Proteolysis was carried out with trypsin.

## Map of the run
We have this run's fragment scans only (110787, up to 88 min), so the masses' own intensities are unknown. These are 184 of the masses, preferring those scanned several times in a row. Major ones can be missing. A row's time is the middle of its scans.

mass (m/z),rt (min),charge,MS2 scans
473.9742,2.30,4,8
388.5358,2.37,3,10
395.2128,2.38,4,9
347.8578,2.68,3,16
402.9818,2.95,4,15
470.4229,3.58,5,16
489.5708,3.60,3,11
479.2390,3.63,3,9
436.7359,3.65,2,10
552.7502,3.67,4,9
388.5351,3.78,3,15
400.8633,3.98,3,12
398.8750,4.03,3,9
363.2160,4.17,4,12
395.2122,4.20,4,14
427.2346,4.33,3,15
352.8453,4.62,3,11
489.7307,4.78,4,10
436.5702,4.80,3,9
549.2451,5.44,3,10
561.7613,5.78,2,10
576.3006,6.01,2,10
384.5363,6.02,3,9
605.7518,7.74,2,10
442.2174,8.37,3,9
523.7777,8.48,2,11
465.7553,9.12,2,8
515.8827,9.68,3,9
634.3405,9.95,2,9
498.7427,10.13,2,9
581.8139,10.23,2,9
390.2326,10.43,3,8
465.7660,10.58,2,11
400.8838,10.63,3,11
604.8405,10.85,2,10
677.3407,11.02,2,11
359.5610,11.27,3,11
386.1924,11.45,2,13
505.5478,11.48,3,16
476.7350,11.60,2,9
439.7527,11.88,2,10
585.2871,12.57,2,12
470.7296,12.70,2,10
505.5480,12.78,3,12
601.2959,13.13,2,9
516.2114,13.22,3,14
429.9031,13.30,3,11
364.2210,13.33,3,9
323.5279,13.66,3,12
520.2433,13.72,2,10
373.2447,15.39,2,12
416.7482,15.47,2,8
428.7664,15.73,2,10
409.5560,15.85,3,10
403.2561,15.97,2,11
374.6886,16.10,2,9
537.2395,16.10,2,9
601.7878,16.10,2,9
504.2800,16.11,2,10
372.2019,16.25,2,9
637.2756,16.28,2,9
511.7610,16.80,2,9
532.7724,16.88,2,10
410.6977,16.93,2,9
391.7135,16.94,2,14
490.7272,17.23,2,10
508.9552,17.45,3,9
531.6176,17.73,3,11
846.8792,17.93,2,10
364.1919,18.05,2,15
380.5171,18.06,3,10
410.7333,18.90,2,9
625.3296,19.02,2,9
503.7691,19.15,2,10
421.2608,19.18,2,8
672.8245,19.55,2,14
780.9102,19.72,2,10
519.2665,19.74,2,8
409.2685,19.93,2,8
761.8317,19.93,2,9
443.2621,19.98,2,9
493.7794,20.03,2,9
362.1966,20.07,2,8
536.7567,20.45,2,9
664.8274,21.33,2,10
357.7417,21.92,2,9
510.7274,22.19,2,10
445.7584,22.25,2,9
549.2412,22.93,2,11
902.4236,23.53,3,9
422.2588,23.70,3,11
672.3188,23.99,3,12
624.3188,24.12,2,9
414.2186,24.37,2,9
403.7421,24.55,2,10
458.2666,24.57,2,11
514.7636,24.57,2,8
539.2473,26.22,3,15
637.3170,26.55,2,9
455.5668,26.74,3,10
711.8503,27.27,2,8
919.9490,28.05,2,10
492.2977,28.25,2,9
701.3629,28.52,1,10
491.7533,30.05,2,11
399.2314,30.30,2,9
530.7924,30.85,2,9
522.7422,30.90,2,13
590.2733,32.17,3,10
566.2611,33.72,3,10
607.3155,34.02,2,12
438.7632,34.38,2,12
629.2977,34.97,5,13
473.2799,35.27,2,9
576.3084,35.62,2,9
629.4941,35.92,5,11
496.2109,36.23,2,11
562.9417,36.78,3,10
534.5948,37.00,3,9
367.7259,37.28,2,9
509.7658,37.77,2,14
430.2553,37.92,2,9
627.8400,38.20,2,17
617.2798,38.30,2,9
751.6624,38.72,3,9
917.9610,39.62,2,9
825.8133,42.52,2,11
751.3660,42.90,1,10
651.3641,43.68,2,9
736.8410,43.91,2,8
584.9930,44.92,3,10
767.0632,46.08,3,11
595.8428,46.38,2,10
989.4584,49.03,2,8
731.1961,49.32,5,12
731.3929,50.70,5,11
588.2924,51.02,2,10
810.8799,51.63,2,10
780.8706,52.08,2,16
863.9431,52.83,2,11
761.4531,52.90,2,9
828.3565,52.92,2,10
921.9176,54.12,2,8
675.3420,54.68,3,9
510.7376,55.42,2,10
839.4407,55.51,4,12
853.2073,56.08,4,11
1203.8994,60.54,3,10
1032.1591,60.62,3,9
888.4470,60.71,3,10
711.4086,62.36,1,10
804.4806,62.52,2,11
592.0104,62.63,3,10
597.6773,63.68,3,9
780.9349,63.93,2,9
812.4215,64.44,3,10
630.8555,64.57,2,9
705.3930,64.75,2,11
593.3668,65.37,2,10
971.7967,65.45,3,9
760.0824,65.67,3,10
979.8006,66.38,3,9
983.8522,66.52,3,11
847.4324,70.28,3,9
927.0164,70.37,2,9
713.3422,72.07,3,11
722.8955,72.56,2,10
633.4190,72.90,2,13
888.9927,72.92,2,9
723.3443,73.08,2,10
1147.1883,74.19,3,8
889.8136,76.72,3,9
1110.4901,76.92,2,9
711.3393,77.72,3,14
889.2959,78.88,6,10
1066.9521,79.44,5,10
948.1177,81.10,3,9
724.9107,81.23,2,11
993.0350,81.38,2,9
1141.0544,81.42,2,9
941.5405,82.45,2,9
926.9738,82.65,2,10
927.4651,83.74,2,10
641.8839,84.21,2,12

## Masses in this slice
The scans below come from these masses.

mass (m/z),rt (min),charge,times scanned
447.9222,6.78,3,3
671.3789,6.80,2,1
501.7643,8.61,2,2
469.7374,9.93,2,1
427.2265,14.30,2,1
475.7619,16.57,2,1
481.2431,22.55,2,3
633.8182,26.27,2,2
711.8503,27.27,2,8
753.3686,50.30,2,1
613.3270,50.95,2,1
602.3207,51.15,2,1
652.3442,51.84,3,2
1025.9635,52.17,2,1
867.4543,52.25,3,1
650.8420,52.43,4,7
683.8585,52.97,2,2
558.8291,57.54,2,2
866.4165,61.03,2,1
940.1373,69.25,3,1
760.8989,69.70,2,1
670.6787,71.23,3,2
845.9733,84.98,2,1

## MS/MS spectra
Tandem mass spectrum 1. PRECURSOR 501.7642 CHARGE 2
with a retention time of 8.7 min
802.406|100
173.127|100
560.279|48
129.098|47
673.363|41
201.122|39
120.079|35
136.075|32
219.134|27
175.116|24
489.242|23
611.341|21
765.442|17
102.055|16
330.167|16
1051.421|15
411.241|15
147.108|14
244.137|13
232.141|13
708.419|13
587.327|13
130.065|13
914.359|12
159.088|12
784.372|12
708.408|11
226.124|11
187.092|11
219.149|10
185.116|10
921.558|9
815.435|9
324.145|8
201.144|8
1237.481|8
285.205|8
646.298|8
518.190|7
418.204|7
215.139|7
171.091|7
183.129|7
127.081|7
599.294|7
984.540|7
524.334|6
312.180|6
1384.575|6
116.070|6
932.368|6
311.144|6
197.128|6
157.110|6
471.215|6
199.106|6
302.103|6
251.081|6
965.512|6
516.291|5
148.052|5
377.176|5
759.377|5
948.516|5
First choice: SIELAANER - 99%
Ion assignments:
102.055,Imm-E
157.110,y1-18
173.127,a2
175.116,y1
201.122,b2
330.167,b3
418.204,y3
489.242,y4
560.279,y5
673.363,y6
802.406,y7

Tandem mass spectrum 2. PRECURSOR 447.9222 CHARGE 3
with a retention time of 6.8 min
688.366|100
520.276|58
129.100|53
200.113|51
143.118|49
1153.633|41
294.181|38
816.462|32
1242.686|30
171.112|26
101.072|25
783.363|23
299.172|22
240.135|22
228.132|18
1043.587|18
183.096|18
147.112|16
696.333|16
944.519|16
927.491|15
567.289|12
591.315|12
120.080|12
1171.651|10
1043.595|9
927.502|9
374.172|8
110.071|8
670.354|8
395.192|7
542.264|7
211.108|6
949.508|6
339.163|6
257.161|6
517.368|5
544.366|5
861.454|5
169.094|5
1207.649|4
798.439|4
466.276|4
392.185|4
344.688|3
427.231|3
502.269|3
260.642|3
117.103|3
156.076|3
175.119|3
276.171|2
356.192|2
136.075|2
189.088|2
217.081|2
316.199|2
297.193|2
First choice: VAQVQKPAPEFK - 99%
Ion assignments:
101.072,Imm-Q
120.080,Imm-F
143.118,a2
147.112,y1
171.112,b2
257.161,internal-QK
260.642,y4^2+
276.171,y2-18
294.181,y2
297.193,internal-KPA
299.172,b3
344.688,y6^2+
356.192,internal-QVQ
374.172,internal-PEF
395.192,internal-PAPE
427.231,internal-AQVQ
502.269,y4-18
520.276,y4
542.264,internal-PAPEF
591.315,y5
670.354,y6-18
688.366,y6
816.462,y7
927.491,y8-17
944.519,y8
1043.587,y9
1153.633,y10-18
1171.651,y10
1242.686,y11

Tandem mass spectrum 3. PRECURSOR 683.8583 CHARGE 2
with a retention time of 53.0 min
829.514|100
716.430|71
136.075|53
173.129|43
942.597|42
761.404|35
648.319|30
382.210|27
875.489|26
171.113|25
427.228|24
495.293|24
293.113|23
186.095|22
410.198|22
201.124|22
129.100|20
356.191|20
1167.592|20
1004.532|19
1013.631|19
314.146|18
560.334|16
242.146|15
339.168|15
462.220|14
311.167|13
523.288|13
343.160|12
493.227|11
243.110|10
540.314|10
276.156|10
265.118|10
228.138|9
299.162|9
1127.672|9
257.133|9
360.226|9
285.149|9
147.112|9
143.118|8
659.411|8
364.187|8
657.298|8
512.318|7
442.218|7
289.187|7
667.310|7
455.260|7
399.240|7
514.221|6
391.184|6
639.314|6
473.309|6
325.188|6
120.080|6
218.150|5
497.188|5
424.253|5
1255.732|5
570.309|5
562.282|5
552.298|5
First choice: SLYEILSVADEK - 99%
Ion assignments:
136.075,Imm-Y
147.112,y1
173.129,a2
201.124,b2
276.156,y2
364.187,b3
391.184,y3
462.220,y4
493.227,b4
648.319,y6
761.404,y7

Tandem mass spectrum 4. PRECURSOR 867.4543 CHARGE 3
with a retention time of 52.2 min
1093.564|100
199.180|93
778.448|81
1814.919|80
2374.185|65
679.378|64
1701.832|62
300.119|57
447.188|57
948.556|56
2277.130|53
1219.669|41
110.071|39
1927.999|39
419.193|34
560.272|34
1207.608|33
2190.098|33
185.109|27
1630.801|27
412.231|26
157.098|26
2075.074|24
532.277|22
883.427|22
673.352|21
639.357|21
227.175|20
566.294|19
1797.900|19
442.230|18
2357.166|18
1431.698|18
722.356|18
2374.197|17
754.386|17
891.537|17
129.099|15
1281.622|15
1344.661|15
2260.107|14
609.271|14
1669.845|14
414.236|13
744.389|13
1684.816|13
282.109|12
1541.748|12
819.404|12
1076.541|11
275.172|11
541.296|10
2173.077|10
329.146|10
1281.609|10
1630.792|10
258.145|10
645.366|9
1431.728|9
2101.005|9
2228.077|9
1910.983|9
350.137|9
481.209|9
First choice: LIPSDFILAAQSHNPIEDNLHQK - 99%
Ion assignments:
110.071,Imm-H
199.180,a2
227.175,b2
258.145,y2-17
275.172,y2
282.109,internal-PSD-18
300.119,internal-PSD
350.137,internal-SDF
412.231,y3
447.188,internal-PSDF
560.272,internal-PSDFI
639.357,y5
645.366,a6
673.352,b6
754.386,y6
883.427,y7
1076.541,y9-17
1093.564,y9
1207.608,y10
1344.661,y11
1431.698,y12
1541.748,y13-18
1630.792,y14
1684.816,y15-17
1701.832,y15
1797.900,y16-17
1814.919,y16
1910.983,y17-17
1927.999,y17
2075.074,y18
2173.077,y19-17
2190.098,y19
2260.107,y20-17
2277.130,y20
2357.166,y21-17
2374.185,y21

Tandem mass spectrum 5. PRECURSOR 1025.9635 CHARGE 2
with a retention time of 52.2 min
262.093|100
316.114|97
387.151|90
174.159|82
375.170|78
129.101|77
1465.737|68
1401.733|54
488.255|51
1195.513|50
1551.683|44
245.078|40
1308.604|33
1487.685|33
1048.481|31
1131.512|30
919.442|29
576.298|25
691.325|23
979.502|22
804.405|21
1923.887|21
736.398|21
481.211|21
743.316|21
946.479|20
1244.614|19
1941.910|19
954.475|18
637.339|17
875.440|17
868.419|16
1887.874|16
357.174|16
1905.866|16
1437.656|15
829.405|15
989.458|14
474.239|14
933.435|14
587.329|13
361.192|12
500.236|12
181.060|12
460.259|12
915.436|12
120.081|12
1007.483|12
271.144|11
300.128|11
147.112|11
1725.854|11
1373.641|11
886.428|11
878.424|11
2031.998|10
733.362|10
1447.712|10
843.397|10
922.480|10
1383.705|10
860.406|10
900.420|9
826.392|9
First choice: N[+0.9840]EAAINEIM[+15.9949]EDLDTNVDK - 98%
Ion assignments:
129.101,y1-18
147.112,y1
245.078,b2
316.114,b3
357.174,internal-INE
387.151,b4
500.236,b5
576.298,y5
691.325,y6
743.316,b7
804.405,y7
868.419,y15^2+
919.442,y8
1048.481,y9
1131.512,y10-64
1195.513,y10
1308.604,y11
1373.641,y12-64
1437.656,y12
1487.685,y13-64
1551.683,y13

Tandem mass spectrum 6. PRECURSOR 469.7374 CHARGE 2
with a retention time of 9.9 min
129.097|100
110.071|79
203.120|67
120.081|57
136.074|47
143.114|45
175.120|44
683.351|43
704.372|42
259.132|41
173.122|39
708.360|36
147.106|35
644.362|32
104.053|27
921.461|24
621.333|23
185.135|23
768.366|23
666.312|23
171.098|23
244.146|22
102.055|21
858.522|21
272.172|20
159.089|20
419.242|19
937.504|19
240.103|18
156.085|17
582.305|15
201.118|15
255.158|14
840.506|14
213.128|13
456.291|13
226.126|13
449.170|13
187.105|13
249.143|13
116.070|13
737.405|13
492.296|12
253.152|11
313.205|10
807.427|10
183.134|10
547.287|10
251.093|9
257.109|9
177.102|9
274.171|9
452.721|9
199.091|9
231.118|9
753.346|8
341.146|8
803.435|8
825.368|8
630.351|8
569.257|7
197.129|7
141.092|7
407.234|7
First choice: MVSDVM[+15.9949]IK - 55%; or something else - 45%
Ion assignments:
104.053,Imm-M
203.120,a2
231.118,b2
407.234,y3
621.333,y5
644.362,y6-64
708.360,y6
807.427,y7

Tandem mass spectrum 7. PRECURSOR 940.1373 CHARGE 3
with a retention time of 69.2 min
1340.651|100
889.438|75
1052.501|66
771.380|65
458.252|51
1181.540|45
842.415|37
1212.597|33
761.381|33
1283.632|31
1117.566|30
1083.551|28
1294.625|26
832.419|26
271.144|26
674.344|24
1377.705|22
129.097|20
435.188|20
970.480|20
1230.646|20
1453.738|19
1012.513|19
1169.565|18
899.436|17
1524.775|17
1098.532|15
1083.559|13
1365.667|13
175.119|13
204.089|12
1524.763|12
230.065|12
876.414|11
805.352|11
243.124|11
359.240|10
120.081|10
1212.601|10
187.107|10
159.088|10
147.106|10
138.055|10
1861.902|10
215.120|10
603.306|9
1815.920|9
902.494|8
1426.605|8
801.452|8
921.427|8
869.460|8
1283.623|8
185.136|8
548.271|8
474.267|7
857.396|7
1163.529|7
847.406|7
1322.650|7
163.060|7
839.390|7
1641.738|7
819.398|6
First choice: IIGPNAGEM[+15.9949]IAEAGLALEYGASAEDIAR - 95%; or IIGP[+15.9949]NAGEMIAEAGLALEYGASAEDIAR - 5%
Ion assignments (best match):
175.119,y1
359.240,y3
474.267,y4
603.306,y5
674.344,y6
761.381,y7
832.419,y8
889.438,y9
899.436,b9
1012.513,b10
1052.501,y10
1083.551,b11
1098.532,y21^2+
1163.529,y11-18
1181.540,y11
1212.597,b12
1283.632,b13
1294.625,y12
1322.650,b14-18
1340.651,b14
1365.667,y13
1453.738,b15
1524.775,b16

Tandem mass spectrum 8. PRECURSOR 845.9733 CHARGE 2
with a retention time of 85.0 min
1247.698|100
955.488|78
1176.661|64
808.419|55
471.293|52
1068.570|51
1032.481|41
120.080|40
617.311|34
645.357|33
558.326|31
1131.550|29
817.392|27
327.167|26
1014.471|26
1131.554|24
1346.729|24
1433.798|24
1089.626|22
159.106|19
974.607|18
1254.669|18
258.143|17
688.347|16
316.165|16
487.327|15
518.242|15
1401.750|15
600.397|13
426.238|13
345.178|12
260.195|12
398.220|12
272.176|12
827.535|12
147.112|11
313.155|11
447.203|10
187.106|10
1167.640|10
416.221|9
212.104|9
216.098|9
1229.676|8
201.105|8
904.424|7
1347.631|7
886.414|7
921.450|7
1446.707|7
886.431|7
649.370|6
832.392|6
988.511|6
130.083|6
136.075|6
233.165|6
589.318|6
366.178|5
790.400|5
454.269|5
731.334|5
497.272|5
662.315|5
First choice: SGISVASDFNLLNLLK - 99%
Ion assignments:
120.080,Imm-F
147.112,y1
258.143,b3
260.195,y2
327.167,b4-18
345.178,b4
426.238,b5-18
487.327,y4
497.272,b6-18
600.397,y5
827.535,y7
974.607,y8
1089.626,y9
1176.661,y10
1229.676,y11-18
1247.698,y11
1433.798,y13
Looks chimeric with: WIM[+15.9949]AVAESQVFSVLFYSSPNLK [z=3] - b3 447.203, y4 471.293, b4 518.242, y5 558.326, b5 617.311, y6 645.357, b6 688.347, y7 808.419, b7 817.392, b8 904.424, y8 955.488, b9 1032.481, y9 1068.570, b10 1131.550, y10 1167.640, y11 1254.669

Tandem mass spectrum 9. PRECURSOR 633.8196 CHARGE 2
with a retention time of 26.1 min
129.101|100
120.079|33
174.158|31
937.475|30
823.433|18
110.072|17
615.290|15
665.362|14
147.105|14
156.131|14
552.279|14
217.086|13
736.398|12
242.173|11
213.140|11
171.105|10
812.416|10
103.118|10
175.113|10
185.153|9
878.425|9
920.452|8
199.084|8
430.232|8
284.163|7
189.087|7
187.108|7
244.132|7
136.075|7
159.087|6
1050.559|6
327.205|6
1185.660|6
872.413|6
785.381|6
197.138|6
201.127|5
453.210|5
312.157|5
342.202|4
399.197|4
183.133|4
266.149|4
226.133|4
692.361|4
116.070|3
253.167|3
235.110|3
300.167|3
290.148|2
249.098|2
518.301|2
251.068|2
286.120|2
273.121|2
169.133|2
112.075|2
First choice: DTLNSAIVYDR - 99%
Ion assignments:
136.075,Imm-Y
189.087,a2
273.121,y2-17
290.148,y2
312.157,b3-18
453.210,y3
552.279,y4
665.362,y5
736.398,y6
823.433,y7
920.452,y8-17
937.475,y8
1050.559,y9

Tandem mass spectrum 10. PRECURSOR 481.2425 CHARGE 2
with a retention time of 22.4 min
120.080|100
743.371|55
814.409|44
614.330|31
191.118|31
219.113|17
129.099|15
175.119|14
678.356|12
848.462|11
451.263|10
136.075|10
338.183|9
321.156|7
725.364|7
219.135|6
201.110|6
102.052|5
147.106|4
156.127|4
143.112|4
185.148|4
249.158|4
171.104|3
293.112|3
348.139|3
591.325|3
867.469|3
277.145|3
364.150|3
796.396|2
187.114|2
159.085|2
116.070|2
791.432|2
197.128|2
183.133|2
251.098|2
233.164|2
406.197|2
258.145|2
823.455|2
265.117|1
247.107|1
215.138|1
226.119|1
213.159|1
First choice: FAEYIYR - 99%
Ion assignments:
120.080,Imm-F
136.075,Imm-Y
175.119,y1
191.118,a2
219.113,b2
265.117,internal-EY-28
293.112,internal-EY
321.156,y2-17
338.183,y2
364.150,internal-AEY
406.197,internal-EYI
451.263,y3
614.330,y4
725.364,y5-18
743.371,y5
796.396,y6-18
814.409,y6

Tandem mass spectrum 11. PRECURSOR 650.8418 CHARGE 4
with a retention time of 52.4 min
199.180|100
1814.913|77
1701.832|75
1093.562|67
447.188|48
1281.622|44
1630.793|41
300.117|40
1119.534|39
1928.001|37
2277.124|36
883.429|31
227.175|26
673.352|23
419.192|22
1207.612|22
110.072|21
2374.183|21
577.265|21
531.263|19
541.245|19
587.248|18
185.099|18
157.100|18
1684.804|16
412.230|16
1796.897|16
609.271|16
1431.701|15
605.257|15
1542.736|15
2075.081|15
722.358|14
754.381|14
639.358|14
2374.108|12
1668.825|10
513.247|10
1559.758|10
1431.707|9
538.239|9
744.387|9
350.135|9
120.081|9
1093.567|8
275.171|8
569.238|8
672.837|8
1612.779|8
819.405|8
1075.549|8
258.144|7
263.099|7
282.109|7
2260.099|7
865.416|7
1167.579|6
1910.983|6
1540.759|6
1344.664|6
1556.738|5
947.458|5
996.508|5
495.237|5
The same neutral mass as scan 4, in a different charge state and at about the same time. Recurring here: scan 4's y12, y14, y15, y16, y17, y18, y20 and y21.
First choice: LIPSDFILAAQSHNPIEDNLHQK - 99%
Ion assignments:
110.072,Imm-H
120.081,Imm-F
199.180,a2
227.175,b2
258.144,y2-17
275.171,y2
282.109,internal-PSD-18
300.117,internal-PSD
350.135,internal-SDF
412.230,y3
447.188,internal-PSDF
639.358,y5
672.837,y11^2+
673.352,b6
754.381,y6
865.416,y7-18
883.429,y7
996.508,y8
1075.549,y9-18
1093.562,y9
1207.612,y10
1344.664,y11
1431.701,y12
1542.736,y13-17
1559.758,y13
1612.779,y14-18
1630.793,y14
1684.804,y15-17
1701.832,y15
1796.897,y16-18
1814.913,y16
1910.983,y17-17
1928.001,y17
2075.081,y18
2260.099,y20-17
2277.124,y20
2374.183,y21

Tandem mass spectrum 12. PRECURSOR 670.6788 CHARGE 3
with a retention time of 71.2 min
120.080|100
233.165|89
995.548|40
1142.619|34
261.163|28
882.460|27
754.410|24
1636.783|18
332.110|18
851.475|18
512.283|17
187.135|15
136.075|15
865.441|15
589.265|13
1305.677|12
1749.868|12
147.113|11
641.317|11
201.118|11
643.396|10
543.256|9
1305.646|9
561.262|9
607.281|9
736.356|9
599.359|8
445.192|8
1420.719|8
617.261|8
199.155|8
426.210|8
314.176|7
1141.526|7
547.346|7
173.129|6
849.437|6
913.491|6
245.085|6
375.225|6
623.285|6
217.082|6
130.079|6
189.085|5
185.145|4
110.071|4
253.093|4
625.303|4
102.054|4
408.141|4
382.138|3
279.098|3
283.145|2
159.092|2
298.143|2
First choice: FILSEDYFLQLEHDLK - 99%
Ion assignments:
102.054,Imm-E
110.071,Imm-H
120.080,Imm-F
136.075,Imm-Y
147.113,y1
189.085,internal-SE-28
217.082,internal-SE
233.165,a2
253.093,internal-HD
261.163,b2
279.098,internal-DY
332.110,internal-SED
375.225,y3
382.138,internal-EHD
408.141,internal-EDY
445.192,internal-LSED
512.283,y4
641.317,y5
754.410,y6
865.441,y7-17
882.460,y7
995.548,y8
1142.619,y9
1305.677,y10
1420.719,y11
1636.783,y13
1749.868,y14

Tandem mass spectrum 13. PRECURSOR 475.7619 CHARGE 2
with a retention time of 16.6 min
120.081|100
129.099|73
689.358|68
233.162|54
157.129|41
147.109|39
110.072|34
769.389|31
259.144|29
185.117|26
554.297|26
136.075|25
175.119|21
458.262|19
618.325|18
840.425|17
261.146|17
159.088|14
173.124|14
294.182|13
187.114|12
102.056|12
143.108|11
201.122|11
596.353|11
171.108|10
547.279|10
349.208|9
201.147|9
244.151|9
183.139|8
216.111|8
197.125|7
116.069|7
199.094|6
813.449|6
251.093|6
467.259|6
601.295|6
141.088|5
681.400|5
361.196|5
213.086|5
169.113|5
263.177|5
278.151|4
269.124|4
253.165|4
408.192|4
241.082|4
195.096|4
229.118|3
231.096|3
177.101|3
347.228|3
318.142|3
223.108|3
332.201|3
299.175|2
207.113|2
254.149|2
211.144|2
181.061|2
First choice: FIAAGSLDR with an M+1 precursor - 95%
Ion assignments:
120.081,Imm-F
175.119,y1
233.162,a2
332.201,b3
547.279,b6
601.295,y6-17
618.325,y6
689.358,y7

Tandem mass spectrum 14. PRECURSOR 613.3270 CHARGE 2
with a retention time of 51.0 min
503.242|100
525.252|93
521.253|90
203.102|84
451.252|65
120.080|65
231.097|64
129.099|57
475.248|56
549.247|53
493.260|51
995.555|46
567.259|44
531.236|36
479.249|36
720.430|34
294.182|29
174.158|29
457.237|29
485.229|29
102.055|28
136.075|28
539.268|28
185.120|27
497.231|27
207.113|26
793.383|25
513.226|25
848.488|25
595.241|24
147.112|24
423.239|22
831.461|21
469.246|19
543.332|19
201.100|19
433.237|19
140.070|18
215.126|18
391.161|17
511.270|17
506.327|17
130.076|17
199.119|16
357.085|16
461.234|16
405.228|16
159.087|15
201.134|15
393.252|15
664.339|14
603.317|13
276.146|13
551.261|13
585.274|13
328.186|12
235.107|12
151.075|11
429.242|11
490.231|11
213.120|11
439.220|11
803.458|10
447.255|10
First choice: TEFQDVLVFK - 99%
Ion assignments:
102.055,Imm-E
120.080,Imm-F
147.112,y1
203.102,a2
231.097,b2
294.182,y2
328.186,internal-DVL
391.161,internal-FQD
393.252,y3
490.231,internal-FQDV
506.327,y4
720.430,y6
831.461,y7-17
848.488,y7
995.555,y8

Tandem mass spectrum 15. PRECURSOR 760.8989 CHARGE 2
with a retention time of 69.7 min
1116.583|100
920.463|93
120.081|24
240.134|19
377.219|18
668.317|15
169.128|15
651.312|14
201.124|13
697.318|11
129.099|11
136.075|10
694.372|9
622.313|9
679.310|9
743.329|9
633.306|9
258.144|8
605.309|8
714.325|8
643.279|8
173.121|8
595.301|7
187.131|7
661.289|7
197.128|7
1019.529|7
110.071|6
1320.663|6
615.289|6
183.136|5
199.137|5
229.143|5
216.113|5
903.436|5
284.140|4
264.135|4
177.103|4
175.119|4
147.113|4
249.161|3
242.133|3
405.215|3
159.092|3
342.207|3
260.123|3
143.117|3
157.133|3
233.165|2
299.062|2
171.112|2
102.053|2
First choice: ISGFPVPEVSWFR - 99%
Ion assignments:
120.081,Imm-F
159.092,Imm-W
175.119,y1
197.128,internal-PV
201.124,b2
240.134,b3-18
258.144,b3
377.219,a4
405.215,b4
595.301,y4
694.372,y5
903.436,y7-17
920.463,y7
1019.529,y8
1116.583,y9
1320.663,y11

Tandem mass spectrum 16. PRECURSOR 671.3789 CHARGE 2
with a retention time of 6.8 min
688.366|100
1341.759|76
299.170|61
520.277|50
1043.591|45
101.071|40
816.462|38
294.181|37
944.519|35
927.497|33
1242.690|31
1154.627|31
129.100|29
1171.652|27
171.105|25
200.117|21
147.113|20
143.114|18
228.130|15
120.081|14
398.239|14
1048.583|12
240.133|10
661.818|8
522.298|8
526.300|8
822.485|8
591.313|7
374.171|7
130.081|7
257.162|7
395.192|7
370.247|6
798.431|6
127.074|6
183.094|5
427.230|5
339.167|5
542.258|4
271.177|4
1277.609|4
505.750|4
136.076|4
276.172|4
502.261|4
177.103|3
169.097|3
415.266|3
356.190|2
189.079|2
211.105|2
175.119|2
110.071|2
Same neutral mass as scan 2, at another charge and at about the same time. The peaks in common include that scan's y4, y5, y6, y7, y8, y9, y10 and y11.
First choice: VAQVQKPAPEFK - 99%
Ion assignments:
101.071,Imm-Q
120.081,Imm-F
147.113,y1
169.097,internal-PA
257.162,internal-QK
271.177,a3
276.172,y2-18
294.181,y2
299.170,b3
370.247,a4
374.171,internal-PEF
395.192,internal-PAPE
398.239,b4
427.230,internal-AQVQ
502.261,y4-18
520.277,y4
522.298,y9^2+
526.300,b5
542.258,internal-PAPEF
591.313,y5
688.366,y6
816.462,y7
822.485,b8
927.497,y8-17
944.519,y8
1043.591,y9
1048.583,b10
1154.627,y10-17
1171.652,y10
1242.690,y11
1341.759,precursor

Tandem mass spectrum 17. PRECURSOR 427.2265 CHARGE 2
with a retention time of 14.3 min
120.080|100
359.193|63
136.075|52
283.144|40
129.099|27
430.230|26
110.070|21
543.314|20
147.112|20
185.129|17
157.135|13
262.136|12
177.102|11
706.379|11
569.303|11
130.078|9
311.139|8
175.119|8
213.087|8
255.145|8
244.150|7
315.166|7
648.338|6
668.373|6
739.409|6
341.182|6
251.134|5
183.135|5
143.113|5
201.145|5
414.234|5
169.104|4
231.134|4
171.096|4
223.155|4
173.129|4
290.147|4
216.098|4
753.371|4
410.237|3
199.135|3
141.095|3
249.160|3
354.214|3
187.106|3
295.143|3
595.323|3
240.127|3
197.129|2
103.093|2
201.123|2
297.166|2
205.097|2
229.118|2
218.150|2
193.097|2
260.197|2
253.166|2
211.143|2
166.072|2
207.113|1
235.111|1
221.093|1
First choice: FYIAPDK - 99%
Ion assignments:
120.080,Imm-F
136.075,Imm-Y
147.112,y1
157.135,internal-IA-28
185.129,internal-IA
213.087,internal-PD
283.144,a2
311.139,b2
341.182,y3-18
359.193,y3
430.230,y4
543.314,y5
706.379,y6

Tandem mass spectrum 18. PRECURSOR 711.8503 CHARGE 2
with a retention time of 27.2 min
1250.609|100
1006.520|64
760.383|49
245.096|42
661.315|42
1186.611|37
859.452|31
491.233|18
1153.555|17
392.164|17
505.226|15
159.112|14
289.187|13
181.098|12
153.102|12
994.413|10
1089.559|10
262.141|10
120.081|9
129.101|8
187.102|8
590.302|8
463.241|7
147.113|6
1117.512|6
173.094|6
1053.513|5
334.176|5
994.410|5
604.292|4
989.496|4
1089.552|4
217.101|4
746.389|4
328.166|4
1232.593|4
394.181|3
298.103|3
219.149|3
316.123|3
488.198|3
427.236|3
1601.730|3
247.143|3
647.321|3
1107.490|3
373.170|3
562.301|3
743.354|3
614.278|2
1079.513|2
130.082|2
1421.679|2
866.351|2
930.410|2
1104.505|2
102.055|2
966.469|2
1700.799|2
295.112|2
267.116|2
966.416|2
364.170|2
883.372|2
First choice: TAPM[+15.9949]FVVGVNEDK - 99%
Ion assignments:
102.055,Imm-E
120.081,Imm-F
129.101,y1-18
147.113,y1
173.094,b2
217.101,internal-PM[+15.9949]-28
219.149,internal-FV-28
245.096,internal-PM[+15.9949]
247.143,internal-FV
262.141,y2
267.116,internal-M[+15.9949]F-28
295.112,internal-M[+15.9949]F
373.170,y3-18
392.164,internal-PM[+15.9949]F
394.181,internal-M[+15.9949]FV
488.198,y4-17
491.233,internal-PM[+15.9949]FV
505.226,y4
590.302,internal-PM[+15.9949]FVV
604.292,y5
647.321,internal-PM[+15.9949]FVVG
661.315,y6
743.354,y7-17
760.383,y7
859.452,y8
989.496,y9-17
1006.520,y9
1089.559,y10-64
1153.555,y10
1186.611,y11-64
1232.593,y11-18
1250.609,y11

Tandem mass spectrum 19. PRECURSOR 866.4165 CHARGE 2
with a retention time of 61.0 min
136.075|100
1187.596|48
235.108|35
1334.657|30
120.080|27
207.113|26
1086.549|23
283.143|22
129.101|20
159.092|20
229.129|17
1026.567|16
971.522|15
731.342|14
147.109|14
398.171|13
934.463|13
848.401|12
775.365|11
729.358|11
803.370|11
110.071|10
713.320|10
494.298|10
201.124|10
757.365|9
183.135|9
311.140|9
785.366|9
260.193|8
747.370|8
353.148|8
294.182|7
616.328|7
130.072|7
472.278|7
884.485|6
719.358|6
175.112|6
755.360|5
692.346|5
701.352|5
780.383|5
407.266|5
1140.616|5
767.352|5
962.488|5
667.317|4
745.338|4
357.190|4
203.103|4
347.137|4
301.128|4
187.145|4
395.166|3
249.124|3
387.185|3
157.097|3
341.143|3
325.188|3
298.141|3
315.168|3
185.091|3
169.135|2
First choice: YAYFTDSLNYSIFK - 99%
Ion assignments:
120.080,Imm-F
129.101,y1-18
136.075,Imm-Y
201.124,internal-SL
207.113,a2
235.108,b2
249.124,internal-FT
283.143,internal-YF-28
294.182,y2
311.140,internal-YF
315.168,internal-SLN
398.171,b3
407.266,y3
494.298,y4
884.485,y7
971.522,y8
1086.549,y9
1187.596,y10
1334.657,y11

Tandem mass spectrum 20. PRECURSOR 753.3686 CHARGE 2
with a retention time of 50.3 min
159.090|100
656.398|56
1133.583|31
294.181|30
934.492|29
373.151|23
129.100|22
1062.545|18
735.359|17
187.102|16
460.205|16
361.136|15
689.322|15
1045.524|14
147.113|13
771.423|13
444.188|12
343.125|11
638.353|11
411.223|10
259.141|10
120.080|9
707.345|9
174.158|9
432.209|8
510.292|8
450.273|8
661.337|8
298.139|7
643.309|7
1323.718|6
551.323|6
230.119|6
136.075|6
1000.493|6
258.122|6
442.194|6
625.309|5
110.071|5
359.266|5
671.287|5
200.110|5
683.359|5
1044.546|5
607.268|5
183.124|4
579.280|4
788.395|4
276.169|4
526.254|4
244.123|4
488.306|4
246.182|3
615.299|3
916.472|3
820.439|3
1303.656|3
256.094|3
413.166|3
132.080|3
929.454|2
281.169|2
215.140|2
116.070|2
First choice: DAWAQYDPAELVK - 99%
Ion assignments:
136.075,Imm-Y
147.113,y1
159.090,Imm-W
246.182,y2
258.122,internal-AW
298.139,internal-PAE
359.266,y3
373.151,b3
411.223,internal-PAEL
413.166,internal-DPAE
444.188,b4
488.306,y4
510.292,internal-PAELV
656.398,y6
771.423,y7
916.472,y8-18
934.492,y8
1044.546,y9-18
1045.524,y9-17
1062.545,y9
1133.583,y10

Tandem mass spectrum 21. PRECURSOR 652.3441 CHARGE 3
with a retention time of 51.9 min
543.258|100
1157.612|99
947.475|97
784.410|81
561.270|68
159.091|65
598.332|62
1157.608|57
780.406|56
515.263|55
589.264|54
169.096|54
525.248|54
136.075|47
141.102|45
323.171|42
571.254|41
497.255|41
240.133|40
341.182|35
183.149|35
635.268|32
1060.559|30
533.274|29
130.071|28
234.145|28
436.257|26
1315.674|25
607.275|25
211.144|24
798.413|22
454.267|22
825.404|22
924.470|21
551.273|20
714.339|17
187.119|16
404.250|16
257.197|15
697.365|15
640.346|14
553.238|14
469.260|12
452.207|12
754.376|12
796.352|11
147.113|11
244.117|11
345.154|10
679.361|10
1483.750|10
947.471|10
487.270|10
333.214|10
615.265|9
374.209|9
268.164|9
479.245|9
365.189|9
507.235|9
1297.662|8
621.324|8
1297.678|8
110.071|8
First choice: PAATIWGTPLYWGHAVSK - 99%
Ion assignments:
110.071,Imm-H
136.075,Imm-Y
141.102,a2
147.113,y1
159.091,Imm-W
169.096,b2
183.149,internal-PL-28
211.144,internal-PL
234.145,y2
240.133,b3
323.171,b4-18
333.214,y3
341.182,b4
345.154,internal-WGT
374.209,internal-PLY
404.250,y4
436.257,b5-18
452.207,internal-WGHA
454.267,b5
598.332,y6
621.324,y11-17^2+
640.346,b6
679.361,b7-18
697.365,b7
780.406,b8-18
784.410,y7
798.413,b8
947.475,y8
1060.559,y9
1157.608,y10
1297.662,y12-18
1315.674,y12
1483.750,y13-18

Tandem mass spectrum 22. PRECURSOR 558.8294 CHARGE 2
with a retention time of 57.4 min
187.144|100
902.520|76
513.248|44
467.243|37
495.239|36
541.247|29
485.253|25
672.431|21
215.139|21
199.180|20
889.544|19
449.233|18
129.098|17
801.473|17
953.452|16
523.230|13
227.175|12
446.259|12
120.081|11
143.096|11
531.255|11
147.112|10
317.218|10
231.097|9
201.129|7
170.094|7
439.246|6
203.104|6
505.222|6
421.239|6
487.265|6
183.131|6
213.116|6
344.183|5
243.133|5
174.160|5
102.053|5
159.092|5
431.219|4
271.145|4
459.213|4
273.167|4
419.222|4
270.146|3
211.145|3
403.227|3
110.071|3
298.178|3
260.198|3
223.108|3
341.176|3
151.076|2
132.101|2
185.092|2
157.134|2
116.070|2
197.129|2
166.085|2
First choice: TLTEILEGLK - 50%; or TLTELLEGLK - 50%
Ion assignments (best match):
147.112,y1
187.144,a2
197.129,b2-18
215.139,b2
260.198,y2
298.178,b3-18
317.218,y3
344.183,internal-LTE
446.259,y4
672.431,y6
801.473,y7
902.520,y8

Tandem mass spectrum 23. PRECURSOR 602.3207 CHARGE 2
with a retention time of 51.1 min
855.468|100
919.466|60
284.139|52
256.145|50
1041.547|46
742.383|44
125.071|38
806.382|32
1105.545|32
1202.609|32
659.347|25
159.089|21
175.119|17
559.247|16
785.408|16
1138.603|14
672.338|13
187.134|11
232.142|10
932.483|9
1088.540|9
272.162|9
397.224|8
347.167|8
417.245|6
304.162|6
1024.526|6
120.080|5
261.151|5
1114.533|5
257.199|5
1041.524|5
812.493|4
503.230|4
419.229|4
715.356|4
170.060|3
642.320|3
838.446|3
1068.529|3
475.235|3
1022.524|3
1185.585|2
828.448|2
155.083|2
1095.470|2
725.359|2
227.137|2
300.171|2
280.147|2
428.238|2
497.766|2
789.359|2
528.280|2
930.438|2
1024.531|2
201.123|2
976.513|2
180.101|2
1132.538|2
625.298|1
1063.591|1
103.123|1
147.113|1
First choice: SALFILPDDGR - 85%; or something else - 15%
Ion assignments:
120.080,Imm-F
175.119,y1
232.142,y2
272.162,b3
347.167,y3
419.229,b4
559.247,y5
672.338,y6
785.408,y7
932.483,y8

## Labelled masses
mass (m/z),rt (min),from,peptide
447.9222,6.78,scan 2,VAQVQKPAPEFK
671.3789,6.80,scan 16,VAQVQKPAPEFK
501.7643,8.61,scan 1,SIELAANER
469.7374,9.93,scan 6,MVSDVM[+15.9949]IK (uncertain)
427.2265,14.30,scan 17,FYIAPDK
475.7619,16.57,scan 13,FIAAGSLDR with an M+1 precursor
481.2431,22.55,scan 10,FAEYIYR
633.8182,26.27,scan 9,DTLNSAIVYDR
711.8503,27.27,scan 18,TAPM[+15.9949]FVVGVNEDK
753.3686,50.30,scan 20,DAWAQYDPAELVK
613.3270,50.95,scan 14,TEFQDVLVFK
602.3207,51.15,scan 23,SALFILPDDGR
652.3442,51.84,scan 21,PAATIWGTPLYWGHAVSK
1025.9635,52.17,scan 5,N[+0.9840]EAAINEIM[+15.9949]EDLDTNVDK
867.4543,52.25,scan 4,LIPSDFILAAQSHNPIEDNLHQK
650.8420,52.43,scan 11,LIPSDFILAAQSHNPIEDNLHQK
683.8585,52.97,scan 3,SLYEILSVADEK
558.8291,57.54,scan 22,TLTEILEGLK (I or L uncertain)
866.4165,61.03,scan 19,YAYFTDSLNYSIFK
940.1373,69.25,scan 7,IIGPNAGEM[+15.9949]IAEAGLALEYGASAEDIAR (site uncertain)
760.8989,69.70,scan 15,ISGFPVPEVSWFR
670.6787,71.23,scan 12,FILSEDYFLQLEHDLK
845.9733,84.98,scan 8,SGISVASDFNLLNLLK